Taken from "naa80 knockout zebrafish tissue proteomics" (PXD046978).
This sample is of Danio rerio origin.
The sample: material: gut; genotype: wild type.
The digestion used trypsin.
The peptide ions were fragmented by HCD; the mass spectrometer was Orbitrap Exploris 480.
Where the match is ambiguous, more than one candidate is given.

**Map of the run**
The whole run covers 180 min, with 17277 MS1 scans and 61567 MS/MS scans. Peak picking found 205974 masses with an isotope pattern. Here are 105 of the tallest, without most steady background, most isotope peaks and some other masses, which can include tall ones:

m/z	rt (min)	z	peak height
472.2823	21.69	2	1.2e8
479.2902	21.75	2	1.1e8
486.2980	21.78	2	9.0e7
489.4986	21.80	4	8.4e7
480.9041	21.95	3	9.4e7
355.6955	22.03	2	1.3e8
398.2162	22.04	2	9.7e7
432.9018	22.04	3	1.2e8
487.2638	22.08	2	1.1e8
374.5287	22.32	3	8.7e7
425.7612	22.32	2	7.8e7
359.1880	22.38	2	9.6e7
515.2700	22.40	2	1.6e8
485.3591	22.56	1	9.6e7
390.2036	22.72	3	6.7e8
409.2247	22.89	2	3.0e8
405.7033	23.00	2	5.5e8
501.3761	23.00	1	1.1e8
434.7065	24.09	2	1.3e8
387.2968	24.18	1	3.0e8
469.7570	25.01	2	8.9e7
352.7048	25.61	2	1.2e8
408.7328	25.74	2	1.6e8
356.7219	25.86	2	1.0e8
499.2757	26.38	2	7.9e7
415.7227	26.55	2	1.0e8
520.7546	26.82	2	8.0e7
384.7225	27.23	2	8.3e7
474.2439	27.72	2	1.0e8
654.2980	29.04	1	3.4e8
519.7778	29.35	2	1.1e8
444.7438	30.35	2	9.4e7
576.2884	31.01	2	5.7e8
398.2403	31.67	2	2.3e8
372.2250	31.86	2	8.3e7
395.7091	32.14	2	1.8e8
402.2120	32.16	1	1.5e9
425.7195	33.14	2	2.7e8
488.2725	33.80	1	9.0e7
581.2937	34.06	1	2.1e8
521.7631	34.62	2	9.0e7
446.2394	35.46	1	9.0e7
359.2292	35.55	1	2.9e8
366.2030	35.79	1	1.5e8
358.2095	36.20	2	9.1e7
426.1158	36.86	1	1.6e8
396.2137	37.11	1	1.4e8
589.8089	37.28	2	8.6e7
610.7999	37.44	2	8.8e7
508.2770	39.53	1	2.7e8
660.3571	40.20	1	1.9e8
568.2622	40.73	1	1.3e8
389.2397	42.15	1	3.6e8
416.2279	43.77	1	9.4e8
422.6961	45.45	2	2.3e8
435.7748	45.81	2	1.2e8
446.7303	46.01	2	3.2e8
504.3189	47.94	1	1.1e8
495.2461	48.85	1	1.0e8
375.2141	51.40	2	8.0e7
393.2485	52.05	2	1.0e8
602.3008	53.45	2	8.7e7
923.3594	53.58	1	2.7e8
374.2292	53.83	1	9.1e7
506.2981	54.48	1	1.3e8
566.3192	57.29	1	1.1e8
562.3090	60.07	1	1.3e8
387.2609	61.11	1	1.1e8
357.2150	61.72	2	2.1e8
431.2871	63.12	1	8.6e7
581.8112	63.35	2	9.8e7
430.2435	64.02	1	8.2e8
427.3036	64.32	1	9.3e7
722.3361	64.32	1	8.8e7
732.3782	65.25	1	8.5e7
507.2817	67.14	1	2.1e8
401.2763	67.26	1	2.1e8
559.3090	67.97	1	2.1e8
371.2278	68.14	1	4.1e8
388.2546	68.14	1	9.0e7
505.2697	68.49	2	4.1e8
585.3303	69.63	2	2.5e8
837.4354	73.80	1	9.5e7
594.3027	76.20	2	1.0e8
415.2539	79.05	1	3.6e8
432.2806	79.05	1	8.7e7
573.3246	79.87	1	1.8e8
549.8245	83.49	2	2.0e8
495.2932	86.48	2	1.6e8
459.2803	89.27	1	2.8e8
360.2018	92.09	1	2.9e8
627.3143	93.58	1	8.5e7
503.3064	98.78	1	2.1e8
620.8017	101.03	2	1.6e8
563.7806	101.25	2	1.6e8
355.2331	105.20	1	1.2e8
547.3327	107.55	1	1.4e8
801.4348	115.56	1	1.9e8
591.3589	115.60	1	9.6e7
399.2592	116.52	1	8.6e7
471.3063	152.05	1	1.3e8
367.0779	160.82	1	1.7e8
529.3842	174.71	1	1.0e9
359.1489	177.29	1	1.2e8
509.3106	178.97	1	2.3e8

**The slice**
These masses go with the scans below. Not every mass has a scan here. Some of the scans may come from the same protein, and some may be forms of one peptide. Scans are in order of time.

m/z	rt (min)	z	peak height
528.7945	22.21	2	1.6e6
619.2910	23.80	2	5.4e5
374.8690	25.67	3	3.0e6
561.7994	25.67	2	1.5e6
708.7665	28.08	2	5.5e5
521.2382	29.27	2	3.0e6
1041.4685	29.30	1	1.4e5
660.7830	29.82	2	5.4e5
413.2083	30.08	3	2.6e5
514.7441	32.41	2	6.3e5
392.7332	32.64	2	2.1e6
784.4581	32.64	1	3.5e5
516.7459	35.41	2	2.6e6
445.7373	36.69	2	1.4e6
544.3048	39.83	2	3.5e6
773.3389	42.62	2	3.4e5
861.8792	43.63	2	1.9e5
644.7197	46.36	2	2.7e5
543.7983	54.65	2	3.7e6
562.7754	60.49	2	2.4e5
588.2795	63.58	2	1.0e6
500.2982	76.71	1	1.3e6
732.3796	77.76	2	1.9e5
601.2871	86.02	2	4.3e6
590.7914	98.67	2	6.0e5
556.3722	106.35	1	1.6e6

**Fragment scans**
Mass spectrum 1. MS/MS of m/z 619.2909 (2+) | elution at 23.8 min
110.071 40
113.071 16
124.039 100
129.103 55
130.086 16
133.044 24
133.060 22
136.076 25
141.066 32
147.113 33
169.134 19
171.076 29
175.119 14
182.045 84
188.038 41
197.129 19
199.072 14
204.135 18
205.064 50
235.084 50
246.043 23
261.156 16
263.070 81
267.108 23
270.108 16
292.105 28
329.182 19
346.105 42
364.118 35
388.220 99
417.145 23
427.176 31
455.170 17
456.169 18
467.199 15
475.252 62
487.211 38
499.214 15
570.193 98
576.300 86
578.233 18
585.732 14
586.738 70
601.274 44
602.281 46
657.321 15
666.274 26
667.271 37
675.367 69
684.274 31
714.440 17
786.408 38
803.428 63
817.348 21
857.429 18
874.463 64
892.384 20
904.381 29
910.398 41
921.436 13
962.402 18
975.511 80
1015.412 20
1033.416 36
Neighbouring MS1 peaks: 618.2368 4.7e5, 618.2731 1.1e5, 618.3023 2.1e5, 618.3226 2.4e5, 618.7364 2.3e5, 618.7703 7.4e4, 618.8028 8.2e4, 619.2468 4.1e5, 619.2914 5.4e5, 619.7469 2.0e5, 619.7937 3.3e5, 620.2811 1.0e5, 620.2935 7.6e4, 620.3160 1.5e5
Sequences that fit:
#1 DM[Oxidation]TAQVTSPSGK - 0.99
Ions assigned:
m/z 129.103: y1-H2O
m/z 130.086: y1-NH3
m/z 147.113: y1
m/z 199.072: b2-CH4SO
m/z 204.135: y2
m/z 263.070: b2
m/z 329.182: y7-H2O 2+
m/z 346.105: b3-H2O
m/z 364.118: b3
m/z 388.220: y4
m/z 417.145: b4-H2O
m/z 475.252: y5
m/z 499.214: b5-CH4SO
m/z 576.300: y6
m/z 675.367: y7
m/z 786.408: y8-NH3
m/z 803.428: y8
m/z 874.463: y9
m/z 975.511: y10

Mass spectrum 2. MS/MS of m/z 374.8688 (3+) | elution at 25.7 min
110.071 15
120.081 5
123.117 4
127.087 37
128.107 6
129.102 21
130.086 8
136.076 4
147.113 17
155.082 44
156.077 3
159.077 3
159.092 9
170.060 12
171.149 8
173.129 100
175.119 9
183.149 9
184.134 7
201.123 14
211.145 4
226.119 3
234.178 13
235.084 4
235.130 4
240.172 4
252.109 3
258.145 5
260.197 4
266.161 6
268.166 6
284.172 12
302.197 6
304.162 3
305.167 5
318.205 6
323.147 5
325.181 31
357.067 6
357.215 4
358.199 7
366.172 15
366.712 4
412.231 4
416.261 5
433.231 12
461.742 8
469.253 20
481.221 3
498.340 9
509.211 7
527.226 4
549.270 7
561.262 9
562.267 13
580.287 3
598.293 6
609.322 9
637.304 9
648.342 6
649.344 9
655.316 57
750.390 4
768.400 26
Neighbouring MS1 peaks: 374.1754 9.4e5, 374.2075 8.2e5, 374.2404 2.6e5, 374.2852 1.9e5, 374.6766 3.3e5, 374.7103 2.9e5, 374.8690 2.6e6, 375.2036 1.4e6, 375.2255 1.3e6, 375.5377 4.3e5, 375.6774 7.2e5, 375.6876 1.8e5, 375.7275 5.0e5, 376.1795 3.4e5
Sequences that fit:
#1 TVGPLGEGGAHK - 0.99
Ions assigned:
m/z 110.071: H immonium
m/z 127.087: internal GP-CO
m/z 129.102: y1-H2O
m/z 130.086: y1-NH3
m/z 147.113: y1
m/z 155.082: internal GP
m/z 173.129: a2
m/z 183.149: internal PL-CO
m/z 201.123: b2
m/z 211.145: internal PL
m/z 235.130: y5 2+
m/z 258.145: b3
m/z 266.161: y2-H2O
m/z 268.166: internal GPL
m/z 284.172: y2
m/z 323.147: internal GGAH
m/z 412.231: y4
m/z 433.231: y9 2+
m/z 461.742: y10 2+
m/z 469.253: y5
m/z 580.287: y6-H2O
m/z 598.293: y6
m/z 637.304: y7-H2O
m/z 655.316: y7

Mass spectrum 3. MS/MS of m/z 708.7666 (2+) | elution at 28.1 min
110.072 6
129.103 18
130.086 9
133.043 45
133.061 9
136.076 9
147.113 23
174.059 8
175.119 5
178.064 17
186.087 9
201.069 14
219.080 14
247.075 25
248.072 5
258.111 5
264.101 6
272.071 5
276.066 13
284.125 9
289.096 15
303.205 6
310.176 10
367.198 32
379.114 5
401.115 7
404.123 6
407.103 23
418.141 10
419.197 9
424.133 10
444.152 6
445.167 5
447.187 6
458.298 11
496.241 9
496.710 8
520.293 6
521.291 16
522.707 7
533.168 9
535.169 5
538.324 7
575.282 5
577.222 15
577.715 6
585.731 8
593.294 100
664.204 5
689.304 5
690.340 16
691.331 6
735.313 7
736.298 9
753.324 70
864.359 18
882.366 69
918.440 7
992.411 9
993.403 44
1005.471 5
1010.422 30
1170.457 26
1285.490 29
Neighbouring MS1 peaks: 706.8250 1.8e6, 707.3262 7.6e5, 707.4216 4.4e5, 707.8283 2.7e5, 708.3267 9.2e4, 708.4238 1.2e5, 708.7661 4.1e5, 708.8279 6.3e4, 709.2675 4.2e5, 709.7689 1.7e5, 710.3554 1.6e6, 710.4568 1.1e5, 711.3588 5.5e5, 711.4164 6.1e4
Sequences that fit:
#1 MDC[Carbamidomethyl]QEC[Carbamidomethyl]PEGYK - 0.99
Ions assigned:
m/z 129.103: y1-H2O
m/z 130.086: y1-NH3
m/z 133.043: C(cam) immonium
m/z 136.076: Y immonium
m/z 147.113: y1
m/z 219.080: a2
m/z 247.075: b2
m/z 248.072: internal DC[Carbamidomethyl]-CO
m/z 258.111: internal QE
m/z 276.066: internal DC[Carbamidomethyl]
m/z 284.125: internal PEG
m/z 289.096: internal C[Carbamidomethyl]Q
m/z 310.176: y2
m/z 367.198: y3
m/z 379.114: a3
m/z 404.123: internal DC[Carbamidomethyl]Q
m/z 407.103: b3
m/z 418.141: internal C[Carbamidomethyl]QE
m/z 444.152: internal C[Carbamidomethyl]PEG
m/z 447.187: internal PEGY
m/z 496.241: y4
m/z 496.710: y8-H2O 2+
m/z 533.168: internal DC[Carbamidomethyl]QE
m/z 535.169: b4
m/z 575.282: y5-H2O
m/z 577.222: y9-NH3 2+
m/z 585.731: y9 2+
m/z 593.294: y5
m/z 664.204: b5
m/z 735.313: y6-H2O
m/z 736.298: y6-NH3
m/z 753.324: y6
m/z 864.359: y7-H2O
m/z 882.366: y7
m/z 992.411: y8-H2O
m/z 993.403: y8-NH3
m/z 1010.422: y8
m/z 1170.457: y9
m/z 1285.490: y10

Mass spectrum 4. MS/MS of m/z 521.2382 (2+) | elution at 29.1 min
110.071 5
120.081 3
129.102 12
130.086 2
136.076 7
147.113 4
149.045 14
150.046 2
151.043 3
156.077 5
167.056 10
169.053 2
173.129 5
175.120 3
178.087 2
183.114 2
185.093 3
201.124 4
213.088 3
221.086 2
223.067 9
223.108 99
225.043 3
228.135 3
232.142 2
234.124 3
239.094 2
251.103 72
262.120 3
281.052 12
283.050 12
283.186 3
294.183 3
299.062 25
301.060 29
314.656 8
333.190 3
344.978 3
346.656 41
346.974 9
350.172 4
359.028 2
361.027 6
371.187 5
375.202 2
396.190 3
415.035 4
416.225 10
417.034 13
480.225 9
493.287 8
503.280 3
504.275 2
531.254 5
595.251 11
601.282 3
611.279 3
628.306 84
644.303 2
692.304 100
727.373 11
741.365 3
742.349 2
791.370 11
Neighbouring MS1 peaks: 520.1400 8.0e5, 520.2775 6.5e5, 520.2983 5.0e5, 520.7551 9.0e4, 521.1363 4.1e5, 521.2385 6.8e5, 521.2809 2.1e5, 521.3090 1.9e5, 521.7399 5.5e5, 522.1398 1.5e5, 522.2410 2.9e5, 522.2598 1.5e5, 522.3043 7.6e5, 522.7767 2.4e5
Sequences that fit:
#1 SYVPDM[Oxidation]TGR - 0.99
Ions assigned:
m/z 136.076: Y immonium
m/z 175.120: y1
m/z 185.093: internal PD-CO
m/z 213.088: internal PD
m/z 223.108: a2
m/z 232.142: y2
m/z 251.103: b2
m/z 314.656: y6-CH4SO 2+
m/z 333.190: y3
m/z 346.656: y6 2+
m/z 350.172: b3
m/z 396.190: y7 2+
m/z 416.225: y4-CH4SO
m/z 480.225: y4
m/z 531.254: y5-CH4SO
m/z 595.251: y5
m/z 628.306: y6-CH4SO
m/z 692.304: y6
m/z 727.373: y7-CH4SO
m/z 791.370: y7

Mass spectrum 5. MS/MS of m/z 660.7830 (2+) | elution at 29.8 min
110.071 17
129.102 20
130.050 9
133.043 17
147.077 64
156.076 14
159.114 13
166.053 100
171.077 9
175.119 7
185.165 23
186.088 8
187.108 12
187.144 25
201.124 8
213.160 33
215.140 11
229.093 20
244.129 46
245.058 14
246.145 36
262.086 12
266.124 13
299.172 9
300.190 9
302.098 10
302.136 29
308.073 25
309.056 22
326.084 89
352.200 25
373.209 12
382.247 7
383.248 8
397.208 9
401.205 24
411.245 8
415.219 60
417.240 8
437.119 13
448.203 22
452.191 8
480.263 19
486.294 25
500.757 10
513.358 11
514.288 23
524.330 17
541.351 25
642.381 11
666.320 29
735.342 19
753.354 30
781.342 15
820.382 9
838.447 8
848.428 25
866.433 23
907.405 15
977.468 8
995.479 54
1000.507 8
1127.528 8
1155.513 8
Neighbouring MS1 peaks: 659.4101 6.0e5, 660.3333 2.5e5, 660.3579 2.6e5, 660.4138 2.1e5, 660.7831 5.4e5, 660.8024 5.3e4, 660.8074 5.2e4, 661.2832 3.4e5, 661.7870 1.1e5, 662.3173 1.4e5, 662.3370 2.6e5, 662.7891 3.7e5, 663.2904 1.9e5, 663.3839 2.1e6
Sequences that fit:
#1 TLHQGESLEC[Carbamidomethyl]M[Oxidation] - 0.99
Ions assigned:
m/z 110.071: H immonium
m/z 133.043: C(cam) immonium
m/z 166.053: y1
m/z 187.144: a2
m/z 215.140: b2
m/z 262.086: y2-CH4SO
m/z 308.073: y2-H2O
m/z 326.084: y2
m/z 352.200: b3
m/z 437.119: y3-H2O
m/z 452.191: internal HQGE
m/z 666.320: b6
m/z 735.342: b7-H2O
m/z 753.354: b7
m/z 838.447: a8
m/z 848.428: b8-H2O
m/z 866.433: b8
m/z 977.468: b9-H2O
m/z 995.479: b9
m/z 1155.513: b10

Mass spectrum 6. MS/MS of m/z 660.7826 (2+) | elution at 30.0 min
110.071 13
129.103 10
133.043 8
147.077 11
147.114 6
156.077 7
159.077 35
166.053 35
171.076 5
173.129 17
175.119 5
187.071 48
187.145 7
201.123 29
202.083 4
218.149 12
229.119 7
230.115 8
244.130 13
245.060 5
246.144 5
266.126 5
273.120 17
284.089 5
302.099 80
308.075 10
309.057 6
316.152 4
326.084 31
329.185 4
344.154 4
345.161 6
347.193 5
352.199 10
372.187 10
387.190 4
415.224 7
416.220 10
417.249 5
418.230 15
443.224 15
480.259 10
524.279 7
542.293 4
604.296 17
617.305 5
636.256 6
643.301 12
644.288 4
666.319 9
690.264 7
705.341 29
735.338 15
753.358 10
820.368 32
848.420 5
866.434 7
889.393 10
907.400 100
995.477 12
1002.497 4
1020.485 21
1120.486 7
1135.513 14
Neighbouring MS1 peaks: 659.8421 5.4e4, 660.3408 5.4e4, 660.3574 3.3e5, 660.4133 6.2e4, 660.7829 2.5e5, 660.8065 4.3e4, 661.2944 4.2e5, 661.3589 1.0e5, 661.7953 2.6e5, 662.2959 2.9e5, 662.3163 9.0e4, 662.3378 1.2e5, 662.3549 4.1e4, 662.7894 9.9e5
Same precursor as scan 5 and at about the same time. Recurring here: that scan's b3, b6, b7, b8, b9, y1 and y2.
Sequences that fit:
#1 TLHQGESLEC[Carbamidomethyl]M[Oxidation] - 0.99
Ions assigned:
m/z 110.071: H immonium
m/z 133.043: C(cam) immonium
m/z 166.053: y1
m/z 187.145: a2
m/z 308.075: y2-H2O
m/z 326.084: y2
m/z 352.199: b3
m/z 480.259: b4
m/z 666.319: b6
m/z 735.338: b7-H2O
m/z 753.358: b7
m/z 848.420: b8-H2O
m/z 866.434: b8
m/z 995.477: b9

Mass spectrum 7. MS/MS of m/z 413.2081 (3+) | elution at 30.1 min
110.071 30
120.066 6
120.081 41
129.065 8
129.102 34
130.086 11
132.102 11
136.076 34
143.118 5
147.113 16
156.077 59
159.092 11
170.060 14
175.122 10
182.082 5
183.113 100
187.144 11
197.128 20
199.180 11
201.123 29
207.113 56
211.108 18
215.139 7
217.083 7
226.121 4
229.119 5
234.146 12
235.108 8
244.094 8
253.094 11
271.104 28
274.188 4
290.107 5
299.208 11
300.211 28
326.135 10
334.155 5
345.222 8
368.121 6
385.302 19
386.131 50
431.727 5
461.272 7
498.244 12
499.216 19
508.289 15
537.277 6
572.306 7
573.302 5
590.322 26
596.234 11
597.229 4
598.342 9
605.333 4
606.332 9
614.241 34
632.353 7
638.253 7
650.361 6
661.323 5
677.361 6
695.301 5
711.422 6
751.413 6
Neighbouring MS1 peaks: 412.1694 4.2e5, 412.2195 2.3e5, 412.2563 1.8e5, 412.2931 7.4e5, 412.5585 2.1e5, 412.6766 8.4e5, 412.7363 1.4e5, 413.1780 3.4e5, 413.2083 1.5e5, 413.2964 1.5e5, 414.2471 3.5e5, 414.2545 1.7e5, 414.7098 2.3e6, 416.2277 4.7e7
Sequences that fit:
#1 EIDEDKYAVR - 0.85
Ions assigned:
m/z 136.076: Y immonium
m/z 175.122: y1
m/z 215.139: a2
m/z 274.188: y2
m/z 345.222: y3
m/z 431.727: y7-H2O 2+
m/z 498.244: y8 2+
m/z 508.289: y4
m/z 751.413: y6

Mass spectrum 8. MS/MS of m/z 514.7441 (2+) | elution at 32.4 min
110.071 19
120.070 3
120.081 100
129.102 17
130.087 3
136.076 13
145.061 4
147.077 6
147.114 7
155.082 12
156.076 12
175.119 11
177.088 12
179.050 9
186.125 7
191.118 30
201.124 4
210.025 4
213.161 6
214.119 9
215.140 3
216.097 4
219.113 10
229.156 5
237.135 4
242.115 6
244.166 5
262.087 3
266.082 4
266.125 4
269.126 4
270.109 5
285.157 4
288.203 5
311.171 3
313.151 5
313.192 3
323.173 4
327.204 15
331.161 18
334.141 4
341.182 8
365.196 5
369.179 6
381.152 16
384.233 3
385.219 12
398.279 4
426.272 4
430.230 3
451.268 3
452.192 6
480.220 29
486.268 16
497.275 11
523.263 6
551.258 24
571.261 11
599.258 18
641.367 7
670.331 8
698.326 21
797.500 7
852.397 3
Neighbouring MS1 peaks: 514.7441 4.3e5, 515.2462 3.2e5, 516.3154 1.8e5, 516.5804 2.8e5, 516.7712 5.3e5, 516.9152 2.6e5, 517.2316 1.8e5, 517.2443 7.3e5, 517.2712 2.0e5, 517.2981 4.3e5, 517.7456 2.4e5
Sequences that fit:
#1 FADQHVPGSA - 0.98
Ions assigned:
m/z 110.071: H immonium
m/z 120.081: F immonium
m/z 177.088: y2
m/z 191.118: a2
m/z 216.097: y3-H2O
m/z 219.113: b2
m/z 242.115: internal PGS
m/z 313.151: y4-H2O
m/z 331.161: y4
m/z 334.141: b3
m/z 341.182: internal VPGS
m/z 365.196: internal QHV
m/z 381.152: internal DQH
m/z 430.230: y5
m/z 452.192: internal ADQH
m/z 480.220: internal DQHV
m/z 571.261: a5
m/z 599.258: b5
m/z 670.331: a6
m/z 698.326: b6
m/z 852.397: b8

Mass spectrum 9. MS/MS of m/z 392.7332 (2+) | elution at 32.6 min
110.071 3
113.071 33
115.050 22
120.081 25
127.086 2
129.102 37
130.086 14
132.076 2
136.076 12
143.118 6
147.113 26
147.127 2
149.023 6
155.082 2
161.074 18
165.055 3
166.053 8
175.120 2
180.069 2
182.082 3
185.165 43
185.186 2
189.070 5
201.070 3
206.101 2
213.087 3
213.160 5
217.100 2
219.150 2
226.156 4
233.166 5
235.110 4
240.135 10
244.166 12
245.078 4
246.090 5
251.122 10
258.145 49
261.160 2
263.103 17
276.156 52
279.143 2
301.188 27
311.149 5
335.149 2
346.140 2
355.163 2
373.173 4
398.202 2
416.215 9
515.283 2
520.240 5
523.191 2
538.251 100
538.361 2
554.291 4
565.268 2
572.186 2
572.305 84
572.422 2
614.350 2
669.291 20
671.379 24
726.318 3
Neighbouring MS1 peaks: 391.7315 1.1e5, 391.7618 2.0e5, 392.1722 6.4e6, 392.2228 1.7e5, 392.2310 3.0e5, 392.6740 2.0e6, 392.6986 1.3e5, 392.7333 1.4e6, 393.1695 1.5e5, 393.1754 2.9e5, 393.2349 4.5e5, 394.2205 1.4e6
Sequences that fit:
#1 LVGVDGPK - 0.99
Ions assigned:
m/z 129.102: y1-H2O
m/z 130.086: y1-NH3
m/z 147.113: y1
m/z 185.165: a2
m/z 213.160: b2
m/z 226.156: y2-H2O
m/z 244.166: y2
m/z 258.145: y5 2+
m/z 301.188: y3
m/z 398.202: y4-H2O
m/z 416.215: y4
m/z 515.283: y5
m/z 554.291: y6-H2O
m/z 572.305: y6
m/z 671.379: y7

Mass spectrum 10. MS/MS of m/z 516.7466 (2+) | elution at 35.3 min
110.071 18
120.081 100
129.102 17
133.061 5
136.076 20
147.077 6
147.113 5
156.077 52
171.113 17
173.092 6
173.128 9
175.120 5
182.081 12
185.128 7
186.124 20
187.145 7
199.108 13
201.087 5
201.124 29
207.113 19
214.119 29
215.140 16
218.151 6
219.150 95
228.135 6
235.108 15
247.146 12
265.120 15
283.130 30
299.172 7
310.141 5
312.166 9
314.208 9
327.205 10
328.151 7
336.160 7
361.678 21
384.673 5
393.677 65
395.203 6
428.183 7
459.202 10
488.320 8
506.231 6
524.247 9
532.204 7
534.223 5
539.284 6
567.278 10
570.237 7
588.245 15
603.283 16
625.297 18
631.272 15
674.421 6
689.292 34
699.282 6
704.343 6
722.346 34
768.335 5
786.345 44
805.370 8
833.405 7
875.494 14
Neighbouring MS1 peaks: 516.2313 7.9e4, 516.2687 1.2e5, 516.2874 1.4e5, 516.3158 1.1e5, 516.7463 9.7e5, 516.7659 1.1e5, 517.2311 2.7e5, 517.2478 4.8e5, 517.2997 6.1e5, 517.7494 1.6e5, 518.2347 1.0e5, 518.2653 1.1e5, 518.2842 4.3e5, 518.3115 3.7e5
Sequences that fit:
#1 FVPTEM[Oxidation]GVH - 0.99
Ions assigned:
m/z 110.071: H immonium
m/z 120.081: F immonium
m/z 156.077: y1
m/z 171.113: internal PT-CO
m/z 199.108: internal PT
m/z 219.150: a2
m/z 247.146: b2
m/z 310.141: internal PTE-H2O
m/z 312.166: y3
m/z 328.151: internal PTE
m/z 361.678: y7-CH4SO 2+
m/z 384.673: y7-H2O 2+
m/z 393.677: y7 2+
m/z 395.203: y4-CH4SO
m/z 459.202: y4
m/z 524.247: y5-CH4SO
m/z 532.204: internal PTEM[Oxidation]G
m/z 570.237: y5-H2O
m/z 588.245: y5
m/z 625.297: y6-CH4SO
m/z 631.272: internal PTEM[Oxidation]GV
m/z 689.292: y6
m/z 722.346: y7-CH4SO
m/z 768.335: y7-H2O
m/z 786.345: y7

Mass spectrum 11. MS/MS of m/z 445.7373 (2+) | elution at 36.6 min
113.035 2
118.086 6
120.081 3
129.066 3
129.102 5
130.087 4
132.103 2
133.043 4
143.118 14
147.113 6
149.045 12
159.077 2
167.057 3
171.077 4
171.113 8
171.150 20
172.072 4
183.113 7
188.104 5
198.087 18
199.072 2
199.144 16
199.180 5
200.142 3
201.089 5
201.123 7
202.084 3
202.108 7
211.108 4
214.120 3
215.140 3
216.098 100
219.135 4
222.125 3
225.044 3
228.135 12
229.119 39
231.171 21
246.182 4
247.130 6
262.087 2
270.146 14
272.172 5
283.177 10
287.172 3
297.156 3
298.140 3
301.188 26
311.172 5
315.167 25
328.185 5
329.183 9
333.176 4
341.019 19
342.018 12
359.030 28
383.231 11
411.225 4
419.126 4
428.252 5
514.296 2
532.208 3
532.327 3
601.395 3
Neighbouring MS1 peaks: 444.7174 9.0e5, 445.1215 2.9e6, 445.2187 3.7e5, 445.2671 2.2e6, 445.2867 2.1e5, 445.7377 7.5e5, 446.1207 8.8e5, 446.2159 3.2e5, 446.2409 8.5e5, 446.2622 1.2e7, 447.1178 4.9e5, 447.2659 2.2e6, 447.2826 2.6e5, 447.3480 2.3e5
Sequences that fit:
#1 C[Carbamidomethyl]EEILVK - 0.60
Ions assigned:
m/z 129.102: y1-H2O
m/z 130.087: y1-NH3
m/z 133.043: a1
m/z 147.113: y1
m/z 246.182: y2
m/z 262.087: a2
m/z 419.126: b3
m/z 532.208: b4
m/z 601.395: y5

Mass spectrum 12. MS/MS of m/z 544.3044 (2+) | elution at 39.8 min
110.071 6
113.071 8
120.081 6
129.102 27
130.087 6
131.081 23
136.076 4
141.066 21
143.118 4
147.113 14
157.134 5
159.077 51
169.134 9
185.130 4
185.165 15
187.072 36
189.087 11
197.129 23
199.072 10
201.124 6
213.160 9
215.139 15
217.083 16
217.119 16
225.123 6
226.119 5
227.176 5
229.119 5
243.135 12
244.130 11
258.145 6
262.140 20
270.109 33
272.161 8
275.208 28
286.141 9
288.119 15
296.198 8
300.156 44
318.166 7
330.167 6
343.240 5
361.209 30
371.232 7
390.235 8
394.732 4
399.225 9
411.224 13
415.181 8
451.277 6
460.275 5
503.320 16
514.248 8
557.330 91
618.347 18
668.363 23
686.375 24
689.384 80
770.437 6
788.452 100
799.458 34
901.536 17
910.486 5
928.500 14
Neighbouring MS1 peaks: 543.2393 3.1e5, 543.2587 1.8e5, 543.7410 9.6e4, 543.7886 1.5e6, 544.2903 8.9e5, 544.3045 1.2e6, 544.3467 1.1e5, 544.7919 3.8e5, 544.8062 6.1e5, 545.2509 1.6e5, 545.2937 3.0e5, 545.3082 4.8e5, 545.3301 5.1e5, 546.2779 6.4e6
Sequences that fit:
#1 DAIVADLDKK - 0.99
Ions assigned:
m/z 129.102: y1-H2O
m/z 130.087: y1-NH3
m/z 147.113: y1
m/z 157.134: internal AI-CO
m/z 159.077: a2
m/z 185.130: internal AI
m/z 185.165: internal IV-CO
m/z 187.072: b2
m/z 201.124: internal DL-CO
m/z 213.160: internal IV
m/z 229.119: internal DL
m/z 244.130: internal DK
m/z 272.161: a3
m/z 275.208: y2
m/z 286.141: internal VAD
m/z 300.156: b3
m/z 371.232: a4
m/z 390.235: y3
m/z 394.732: y7 2+
m/z 399.225: b4
m/z 415.181: internal ADLD
m/z 451.277: y8 2+
m/z 503.320: y4
m/z 618.347: y5
m/z 689.384: y6
m/z 770.437: y7-H2O
m/z 788.452: y7
m/z 901.536: y8

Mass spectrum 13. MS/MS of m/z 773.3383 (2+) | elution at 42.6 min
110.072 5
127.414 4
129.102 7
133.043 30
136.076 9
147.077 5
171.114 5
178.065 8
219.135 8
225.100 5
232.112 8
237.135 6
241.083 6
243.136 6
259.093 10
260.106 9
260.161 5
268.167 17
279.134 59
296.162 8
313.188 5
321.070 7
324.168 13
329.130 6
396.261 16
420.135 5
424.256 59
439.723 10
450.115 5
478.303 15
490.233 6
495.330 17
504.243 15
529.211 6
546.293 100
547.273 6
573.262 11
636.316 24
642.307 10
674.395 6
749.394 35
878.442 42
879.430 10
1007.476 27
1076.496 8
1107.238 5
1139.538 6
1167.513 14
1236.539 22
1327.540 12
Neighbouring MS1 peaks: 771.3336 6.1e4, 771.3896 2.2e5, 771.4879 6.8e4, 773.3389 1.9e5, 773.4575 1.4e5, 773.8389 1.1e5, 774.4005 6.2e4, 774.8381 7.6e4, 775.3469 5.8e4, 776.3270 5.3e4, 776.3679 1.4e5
Sequences that fit:
#1 VHSPSGALEEC[Carbamidomethyl]C[Carbamidomethyl]VT - 0.99
Ions assigned:
m/z 110.072: H immonium
m/z 133.043: C(cam) immonium
m/z 219.135: y2
m/z 237.135: b2
m/z 324.168: b3
m/z 420.135: internal C[Carbamidomethyl]C[Carbamidomethyl]V
m/z 439.723: b9 2+
m/z 450.115: internal EC[Carbamidomethyl]C[Carbamidomethyl]
m/z 504.243: b10 2+
m/z 636.316: b7
m/z 749.394: b8
m/z 878.442: b9
m/z 1007.476: b10
m/z 1167.513: b11
m/z 1327.540: b12

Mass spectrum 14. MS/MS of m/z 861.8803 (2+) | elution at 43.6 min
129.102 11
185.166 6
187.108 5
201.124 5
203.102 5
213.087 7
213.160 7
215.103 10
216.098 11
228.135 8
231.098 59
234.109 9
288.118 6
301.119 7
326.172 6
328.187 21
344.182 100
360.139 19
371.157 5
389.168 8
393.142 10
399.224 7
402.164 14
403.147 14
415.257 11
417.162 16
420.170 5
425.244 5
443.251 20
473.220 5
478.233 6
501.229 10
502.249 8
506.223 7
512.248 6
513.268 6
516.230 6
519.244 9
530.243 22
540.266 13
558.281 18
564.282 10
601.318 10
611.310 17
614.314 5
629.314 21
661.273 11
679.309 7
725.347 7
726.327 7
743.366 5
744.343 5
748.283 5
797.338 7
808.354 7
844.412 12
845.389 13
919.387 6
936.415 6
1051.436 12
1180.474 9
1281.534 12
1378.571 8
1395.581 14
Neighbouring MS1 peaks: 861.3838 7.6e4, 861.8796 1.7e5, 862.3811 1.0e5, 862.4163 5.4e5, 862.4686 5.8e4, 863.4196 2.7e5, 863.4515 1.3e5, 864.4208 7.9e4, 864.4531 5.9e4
Sequences that fit:
#1 VDINTEDQEDGTC[Carbamidomethyl]KV - 0.99
Ions assigned:
m/z 187.108: a2
m/z 215.103: b2
m/z 328.187: b3
m/z 564.282: y5
m/z 679.309: y6
m/z 808.354: y7
m/z 919.387: y8-NH3
m/z 936.415: y8
m/z 1051.436: y9
m/z 1180.474: y10
m/z 1281.534: y11
m/z 1395.581: y12

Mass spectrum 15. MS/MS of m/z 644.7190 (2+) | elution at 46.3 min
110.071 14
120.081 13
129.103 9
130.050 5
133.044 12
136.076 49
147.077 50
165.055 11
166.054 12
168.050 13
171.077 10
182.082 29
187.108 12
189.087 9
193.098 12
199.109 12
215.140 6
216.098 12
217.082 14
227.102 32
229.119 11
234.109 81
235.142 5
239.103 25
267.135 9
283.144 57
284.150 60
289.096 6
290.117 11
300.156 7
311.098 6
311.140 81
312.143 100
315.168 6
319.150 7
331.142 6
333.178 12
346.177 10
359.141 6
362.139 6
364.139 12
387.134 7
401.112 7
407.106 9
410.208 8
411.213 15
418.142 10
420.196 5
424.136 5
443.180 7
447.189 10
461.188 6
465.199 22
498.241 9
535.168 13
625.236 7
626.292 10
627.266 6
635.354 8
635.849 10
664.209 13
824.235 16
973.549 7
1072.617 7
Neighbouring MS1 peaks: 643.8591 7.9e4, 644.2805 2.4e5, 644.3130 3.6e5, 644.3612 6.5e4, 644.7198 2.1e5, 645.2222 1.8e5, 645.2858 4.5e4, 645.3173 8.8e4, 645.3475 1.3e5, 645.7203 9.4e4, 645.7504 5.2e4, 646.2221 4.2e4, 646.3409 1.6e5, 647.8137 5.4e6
Against scan 3, this peptide measures about 128.10 Da lighter. Recurring here: scan 3's b3, b4 and b5. Shifted by that mass: that scan's y2 to 182.082 (y1 here), y3 to 239.103 (y2 here), y5 to 465.199 (y4 here), y6 to 625.236 (y5 here).
Sequences that fit:
#1 MDC[Carbamidomethyl]QEC[Carbamidomethyl]PEGY - 0.99
Ions assigned:
m/z 133.044: C(cam) immonium
m/z 136.076: Y immonium
m/z 182.082: y1
m/z 239.103: y2
m/z 407.106: b3
m/z 447.189: y4-H2O
m/z 465.199: y4
m/z 535.168: b4
m/z 625.236: y5
m/z 664.209: b5
m/z 824.235: b6

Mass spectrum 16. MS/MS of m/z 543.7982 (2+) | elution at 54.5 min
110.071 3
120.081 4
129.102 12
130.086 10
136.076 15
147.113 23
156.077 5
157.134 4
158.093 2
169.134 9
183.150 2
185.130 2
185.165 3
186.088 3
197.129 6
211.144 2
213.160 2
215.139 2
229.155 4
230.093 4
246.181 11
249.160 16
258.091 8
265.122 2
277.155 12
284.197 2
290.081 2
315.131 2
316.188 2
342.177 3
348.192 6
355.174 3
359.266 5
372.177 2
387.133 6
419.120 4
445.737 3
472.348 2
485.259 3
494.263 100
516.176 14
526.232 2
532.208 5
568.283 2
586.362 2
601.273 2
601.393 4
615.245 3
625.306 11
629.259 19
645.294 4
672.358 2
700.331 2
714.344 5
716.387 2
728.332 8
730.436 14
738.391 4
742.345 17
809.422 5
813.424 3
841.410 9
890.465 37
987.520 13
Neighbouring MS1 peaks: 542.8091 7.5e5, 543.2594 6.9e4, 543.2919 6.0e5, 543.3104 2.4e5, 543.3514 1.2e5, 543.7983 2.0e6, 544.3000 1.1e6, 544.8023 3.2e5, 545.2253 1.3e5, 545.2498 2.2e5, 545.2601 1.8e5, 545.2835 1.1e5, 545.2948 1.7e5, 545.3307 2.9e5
Sequences that fit:
#1 VPC[Carbamidomethyl]EEILVK - 0.99
Ions assigned:
m/z 129.102: y1-H2O
m/z 130.086: y1-NH3
m/z 147.113: y1
m/z 169.134: a2
m/z 185.165: internal LV-CO
m/z 197.129: b2
m/z 213.160: internal LV
m/z 229.155: y2-NH3
m/z 246.181: y2
m/z 258.091: internal PC[Carbamidomethyl]
m/z 290.081: internal C[Carbamidomethyl]E
m/z 359.266: y3
m/z 372.177: internal EEI
m/z 387.133: internal PC[Carbamidomethyl]E
m/z 445.737: y7 2+
m/z 472.348: y4
m/z 485.259: y8-H2O 2+
m/z 494.263: y8 2+
m/z 516.176: internal PC[Carbamidomethyl]EE
m/z 532.208: internal C[Carbamidomethyl]EEI
m/z 601.393: y5
m/z 615.245: b5
m/z 629.259: internal PC[Carbamidomethyl]EEI
m/z 700.331: a6
m/z 728.332: b6
m/z 730.436: y6
m/z 742.345: internal PC[Carbamidomethyl]EEIL
m/z 813.424: a7
m/z 841.410: b7
m/z 890.465: y7
m/z 987.520: y8

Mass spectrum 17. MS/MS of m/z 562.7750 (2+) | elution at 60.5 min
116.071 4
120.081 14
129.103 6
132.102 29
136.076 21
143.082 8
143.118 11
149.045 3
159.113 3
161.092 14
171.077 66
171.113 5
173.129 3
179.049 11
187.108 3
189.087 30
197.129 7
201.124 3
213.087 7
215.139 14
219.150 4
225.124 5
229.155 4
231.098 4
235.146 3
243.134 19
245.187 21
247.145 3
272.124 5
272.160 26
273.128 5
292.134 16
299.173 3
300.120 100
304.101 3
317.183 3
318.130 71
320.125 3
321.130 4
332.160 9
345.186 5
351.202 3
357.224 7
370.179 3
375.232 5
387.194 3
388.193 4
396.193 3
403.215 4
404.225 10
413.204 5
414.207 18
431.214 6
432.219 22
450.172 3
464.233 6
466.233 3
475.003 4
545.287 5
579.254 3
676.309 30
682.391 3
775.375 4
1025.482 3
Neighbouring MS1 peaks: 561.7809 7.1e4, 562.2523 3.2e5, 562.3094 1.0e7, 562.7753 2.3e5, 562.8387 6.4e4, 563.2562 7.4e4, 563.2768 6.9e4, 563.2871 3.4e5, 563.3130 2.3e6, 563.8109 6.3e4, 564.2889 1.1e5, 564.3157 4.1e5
Sequences that fit:
#1 VSYVPDMTGR - 0.90
Ions assigned:
m/z 136.076: Y immonium
m/z 159.113: a2
m/z 187.108: b2
m/z 332.160: b3-H2O
m/z 388.193: y7 2+
m/z 464.233: y4
m/z 579.254: y5
m/z 676.309: y6
m/z 775.375: y7
m/z 1025.482: y9

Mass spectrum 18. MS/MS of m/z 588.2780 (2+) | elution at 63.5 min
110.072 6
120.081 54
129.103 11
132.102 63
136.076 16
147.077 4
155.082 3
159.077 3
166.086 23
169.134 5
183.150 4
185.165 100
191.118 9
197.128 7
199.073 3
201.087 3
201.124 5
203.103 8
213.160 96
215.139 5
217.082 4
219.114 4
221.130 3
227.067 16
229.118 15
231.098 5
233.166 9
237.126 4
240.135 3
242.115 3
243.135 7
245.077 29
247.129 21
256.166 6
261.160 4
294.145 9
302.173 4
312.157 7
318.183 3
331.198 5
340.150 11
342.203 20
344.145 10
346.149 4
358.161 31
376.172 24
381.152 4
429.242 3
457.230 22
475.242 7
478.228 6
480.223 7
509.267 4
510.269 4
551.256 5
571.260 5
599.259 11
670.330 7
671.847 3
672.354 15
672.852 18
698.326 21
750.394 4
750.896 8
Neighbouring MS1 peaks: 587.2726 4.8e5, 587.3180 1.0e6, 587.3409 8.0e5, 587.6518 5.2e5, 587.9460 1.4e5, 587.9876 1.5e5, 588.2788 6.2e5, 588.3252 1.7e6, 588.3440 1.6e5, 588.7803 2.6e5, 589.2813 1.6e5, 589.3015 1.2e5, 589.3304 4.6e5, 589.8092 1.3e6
Compared with scan 8, this peptide measures about 147.07 Da heavier. Recurring here: that scan's b2, b5 and b6. Shifted by that mass: scan 8's y4 to 478.228 (y5 here).
Sequences that fit:
#1 FADQHVPGSAF - 0.55
Ions assigned:
m/z 110.072: H immonium
m/z 120.081: F immonium
m/z 166.086: y1
m/z 191.118: a2
m/z 219.114: b2
m/z 237.126: y2
m/z 478.228: y5
m/z 571.260: a5
m/z 599.259: b5
m/z 670.330: a6
m/z 698.326: b6

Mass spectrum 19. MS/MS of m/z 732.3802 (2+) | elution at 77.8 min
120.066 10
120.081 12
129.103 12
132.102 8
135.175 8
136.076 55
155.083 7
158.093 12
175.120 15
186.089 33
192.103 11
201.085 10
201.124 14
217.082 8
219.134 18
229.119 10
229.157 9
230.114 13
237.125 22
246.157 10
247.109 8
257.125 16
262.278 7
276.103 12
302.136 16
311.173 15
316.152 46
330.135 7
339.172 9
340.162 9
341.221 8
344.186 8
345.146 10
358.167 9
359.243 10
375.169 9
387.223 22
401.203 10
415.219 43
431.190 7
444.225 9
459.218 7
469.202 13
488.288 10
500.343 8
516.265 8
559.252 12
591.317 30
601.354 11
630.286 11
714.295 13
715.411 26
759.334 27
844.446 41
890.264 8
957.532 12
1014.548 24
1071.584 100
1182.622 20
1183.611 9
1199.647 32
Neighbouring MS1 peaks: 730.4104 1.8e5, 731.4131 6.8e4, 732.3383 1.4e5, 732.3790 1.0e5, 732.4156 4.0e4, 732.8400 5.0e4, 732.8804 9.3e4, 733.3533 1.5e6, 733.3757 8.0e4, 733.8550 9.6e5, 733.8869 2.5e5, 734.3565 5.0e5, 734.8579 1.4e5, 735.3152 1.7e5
Sequences that fit:
#1 YTQGGLENLELAR - 0.99
Ions assigned:
m/z 136.076: Y immonium
m/z 158.093: y1-NH3
m/z 175.120: y1
m/z 186.089: internal QG
m/z 230.114: internal TQ
m/z 237.125: a2
m/z 246.157: y2
m/z 247.109: b2-H2O
m/z 359.243: y3
m/z 375.169: b3-H2O
m/z 488.288: y4
m/z 591.317: y11-H2O 2+
m/z 715.411: y6
m/z 844.446: y7
m/z 957.532: y8
m/z 1014.548: y9
m/z 1071.584: y10
m/z 1182.622: y11-NH3
m/z 1199.647: y11

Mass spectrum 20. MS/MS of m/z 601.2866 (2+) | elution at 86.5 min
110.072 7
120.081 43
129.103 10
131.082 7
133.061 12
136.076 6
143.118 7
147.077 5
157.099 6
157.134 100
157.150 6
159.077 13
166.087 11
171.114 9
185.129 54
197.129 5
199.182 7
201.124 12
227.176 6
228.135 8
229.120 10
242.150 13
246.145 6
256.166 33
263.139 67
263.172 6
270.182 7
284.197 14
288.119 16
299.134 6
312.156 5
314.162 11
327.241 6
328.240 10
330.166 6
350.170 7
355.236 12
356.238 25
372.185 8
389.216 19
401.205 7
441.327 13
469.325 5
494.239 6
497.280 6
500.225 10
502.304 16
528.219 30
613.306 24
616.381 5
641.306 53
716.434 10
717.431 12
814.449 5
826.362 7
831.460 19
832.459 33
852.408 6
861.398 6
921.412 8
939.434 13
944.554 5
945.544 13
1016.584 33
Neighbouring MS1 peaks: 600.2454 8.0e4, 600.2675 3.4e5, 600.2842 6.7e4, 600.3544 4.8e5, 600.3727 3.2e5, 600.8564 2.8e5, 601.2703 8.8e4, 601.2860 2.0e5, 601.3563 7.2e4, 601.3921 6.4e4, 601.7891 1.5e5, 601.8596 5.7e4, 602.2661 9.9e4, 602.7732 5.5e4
Sequences that fit:
#1 FGGEHIPNSPF - 0.99
Ions assigned:
m/z 110.072: H immonium
m/z 120.081: F immonium
m/z 166.087: y1
m/z 263.139: y2
m/z 299.134: internal PNS
m/z 312.156: b6-H2O 2+
m/z 350.170: y3
m/z 500.225: a5
m/z 528.219: b5
m/z 641.306: b6
m/z 852.408: b8
m/z 921.412: b9-H2O
m/z 939.434: b9

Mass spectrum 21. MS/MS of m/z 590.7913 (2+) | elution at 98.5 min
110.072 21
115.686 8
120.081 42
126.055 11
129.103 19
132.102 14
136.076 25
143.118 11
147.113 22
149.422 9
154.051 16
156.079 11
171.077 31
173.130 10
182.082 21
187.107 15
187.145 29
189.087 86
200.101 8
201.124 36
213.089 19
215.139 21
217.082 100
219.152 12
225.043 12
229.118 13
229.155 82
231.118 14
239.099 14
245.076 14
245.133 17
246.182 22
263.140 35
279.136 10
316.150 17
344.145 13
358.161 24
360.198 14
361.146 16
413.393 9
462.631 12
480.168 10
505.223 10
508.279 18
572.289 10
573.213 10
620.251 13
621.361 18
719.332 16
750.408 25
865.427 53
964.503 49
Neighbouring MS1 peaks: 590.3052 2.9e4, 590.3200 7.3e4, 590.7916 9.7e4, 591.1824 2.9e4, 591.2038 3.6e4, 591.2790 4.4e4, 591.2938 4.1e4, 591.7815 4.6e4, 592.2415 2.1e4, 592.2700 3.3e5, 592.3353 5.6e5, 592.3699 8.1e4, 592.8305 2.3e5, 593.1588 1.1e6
Sequences that fit:
#1 SEVDELFDVK - 0.99
Ions assigned:
m/z 120.081: F immonium
m/z 129.103: y1-H2O
m/z 147.113: y1
m/z 189.087: a2
m/z 201.124: internal EV-CO
m/z 217.082: b2
m/z 229.118: internal EV
m/z 229.155: y2-NH3
m/z 245.076: internal DE
m/z 246.182: y2
m/z 316.150: b3
m/z 344.145: internal EVD
m/z 358.161: internal DEL
m/z 508.279: y4
m/z 621.361: y5
m/z 750.408: y6
m/z 865.427: y7
m/z 964.503: y8

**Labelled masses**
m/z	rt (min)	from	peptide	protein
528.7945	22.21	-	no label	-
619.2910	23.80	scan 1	DM[Oxidation]TAQVTSPSGK	flna
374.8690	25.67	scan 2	TVGPLGEGGAHK	flna
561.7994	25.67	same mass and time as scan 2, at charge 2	TVGPLGEGGAHK	flna
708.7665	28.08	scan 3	MDC[Carbamidomethyl]QEC[Carbamidomethyl]PEGYK	flna
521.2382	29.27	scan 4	SYVPDM[Oxidation]TGR	flna
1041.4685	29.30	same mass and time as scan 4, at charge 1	SYVPDM[Oxidation]TGR	flna
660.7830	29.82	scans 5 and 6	TLHQGESLEC[Carbamidomethyl]M[Oxidation]	cope
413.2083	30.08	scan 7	EIDEDKYAVR	flna
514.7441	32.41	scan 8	FADQHVPGSA	flna
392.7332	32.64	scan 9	LVGVDGPK	flna
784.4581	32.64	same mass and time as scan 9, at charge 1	LVGVDGPK	flna
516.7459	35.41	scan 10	FVPTEM[Oxidation]GVH	flna
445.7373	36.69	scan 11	C[Carbamidomethyl]EEILVK (uncertain)	flna, if the peptide is right
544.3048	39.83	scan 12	DAIVADLDKK	cope
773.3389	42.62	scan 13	VHSPSGALEEC[Carbamidomethyl]C[Carbamidomethyl]VT	flna
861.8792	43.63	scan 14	VDINTEDQEDGTC[Carbamidomethyl]KV	flna
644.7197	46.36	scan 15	MDC[Carbamidomethyl]QEC[Carbamidomethyl]PEGY	flna
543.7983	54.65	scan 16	VPC[Carbamidomethyl]EEILVK	flna
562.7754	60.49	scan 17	VSYVPDMTGR	flna
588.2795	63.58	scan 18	FADQHVPGSAF (uncertain)	flna, if the peptide is right
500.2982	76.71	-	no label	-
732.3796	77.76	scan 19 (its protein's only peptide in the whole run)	YTQGGLENLELAR	emc2 (rests on one peptide)
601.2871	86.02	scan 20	FGGEHIPNSPF	flna
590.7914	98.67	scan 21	SEVDELFDVK	cope
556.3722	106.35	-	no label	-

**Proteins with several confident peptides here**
- Scans 1, 2, 3, 4, 7, 8, 9, 10, 13, 14, 15, 16, 17 and 20: 14 peptides of Filamin-A isoform X1 (flna, A0A8M3AYA1). These scans cover residues 1516-1525, 1636-1646, 1996-2010, 2026-2035, 2079-2090, 2108-2116, 2135-2146, 2274-2297, 2380-2390 and 2497-2513 of its 2552 residues. Scans 11 and 18 may belong here too.
- Scans 5, 6, 12 and 21: 3 peptides of Coatomer subunit epsilon (cope, Q5U3E8). These scans cover residues 6-15, 90-99 and 131-141 of its 300 residues.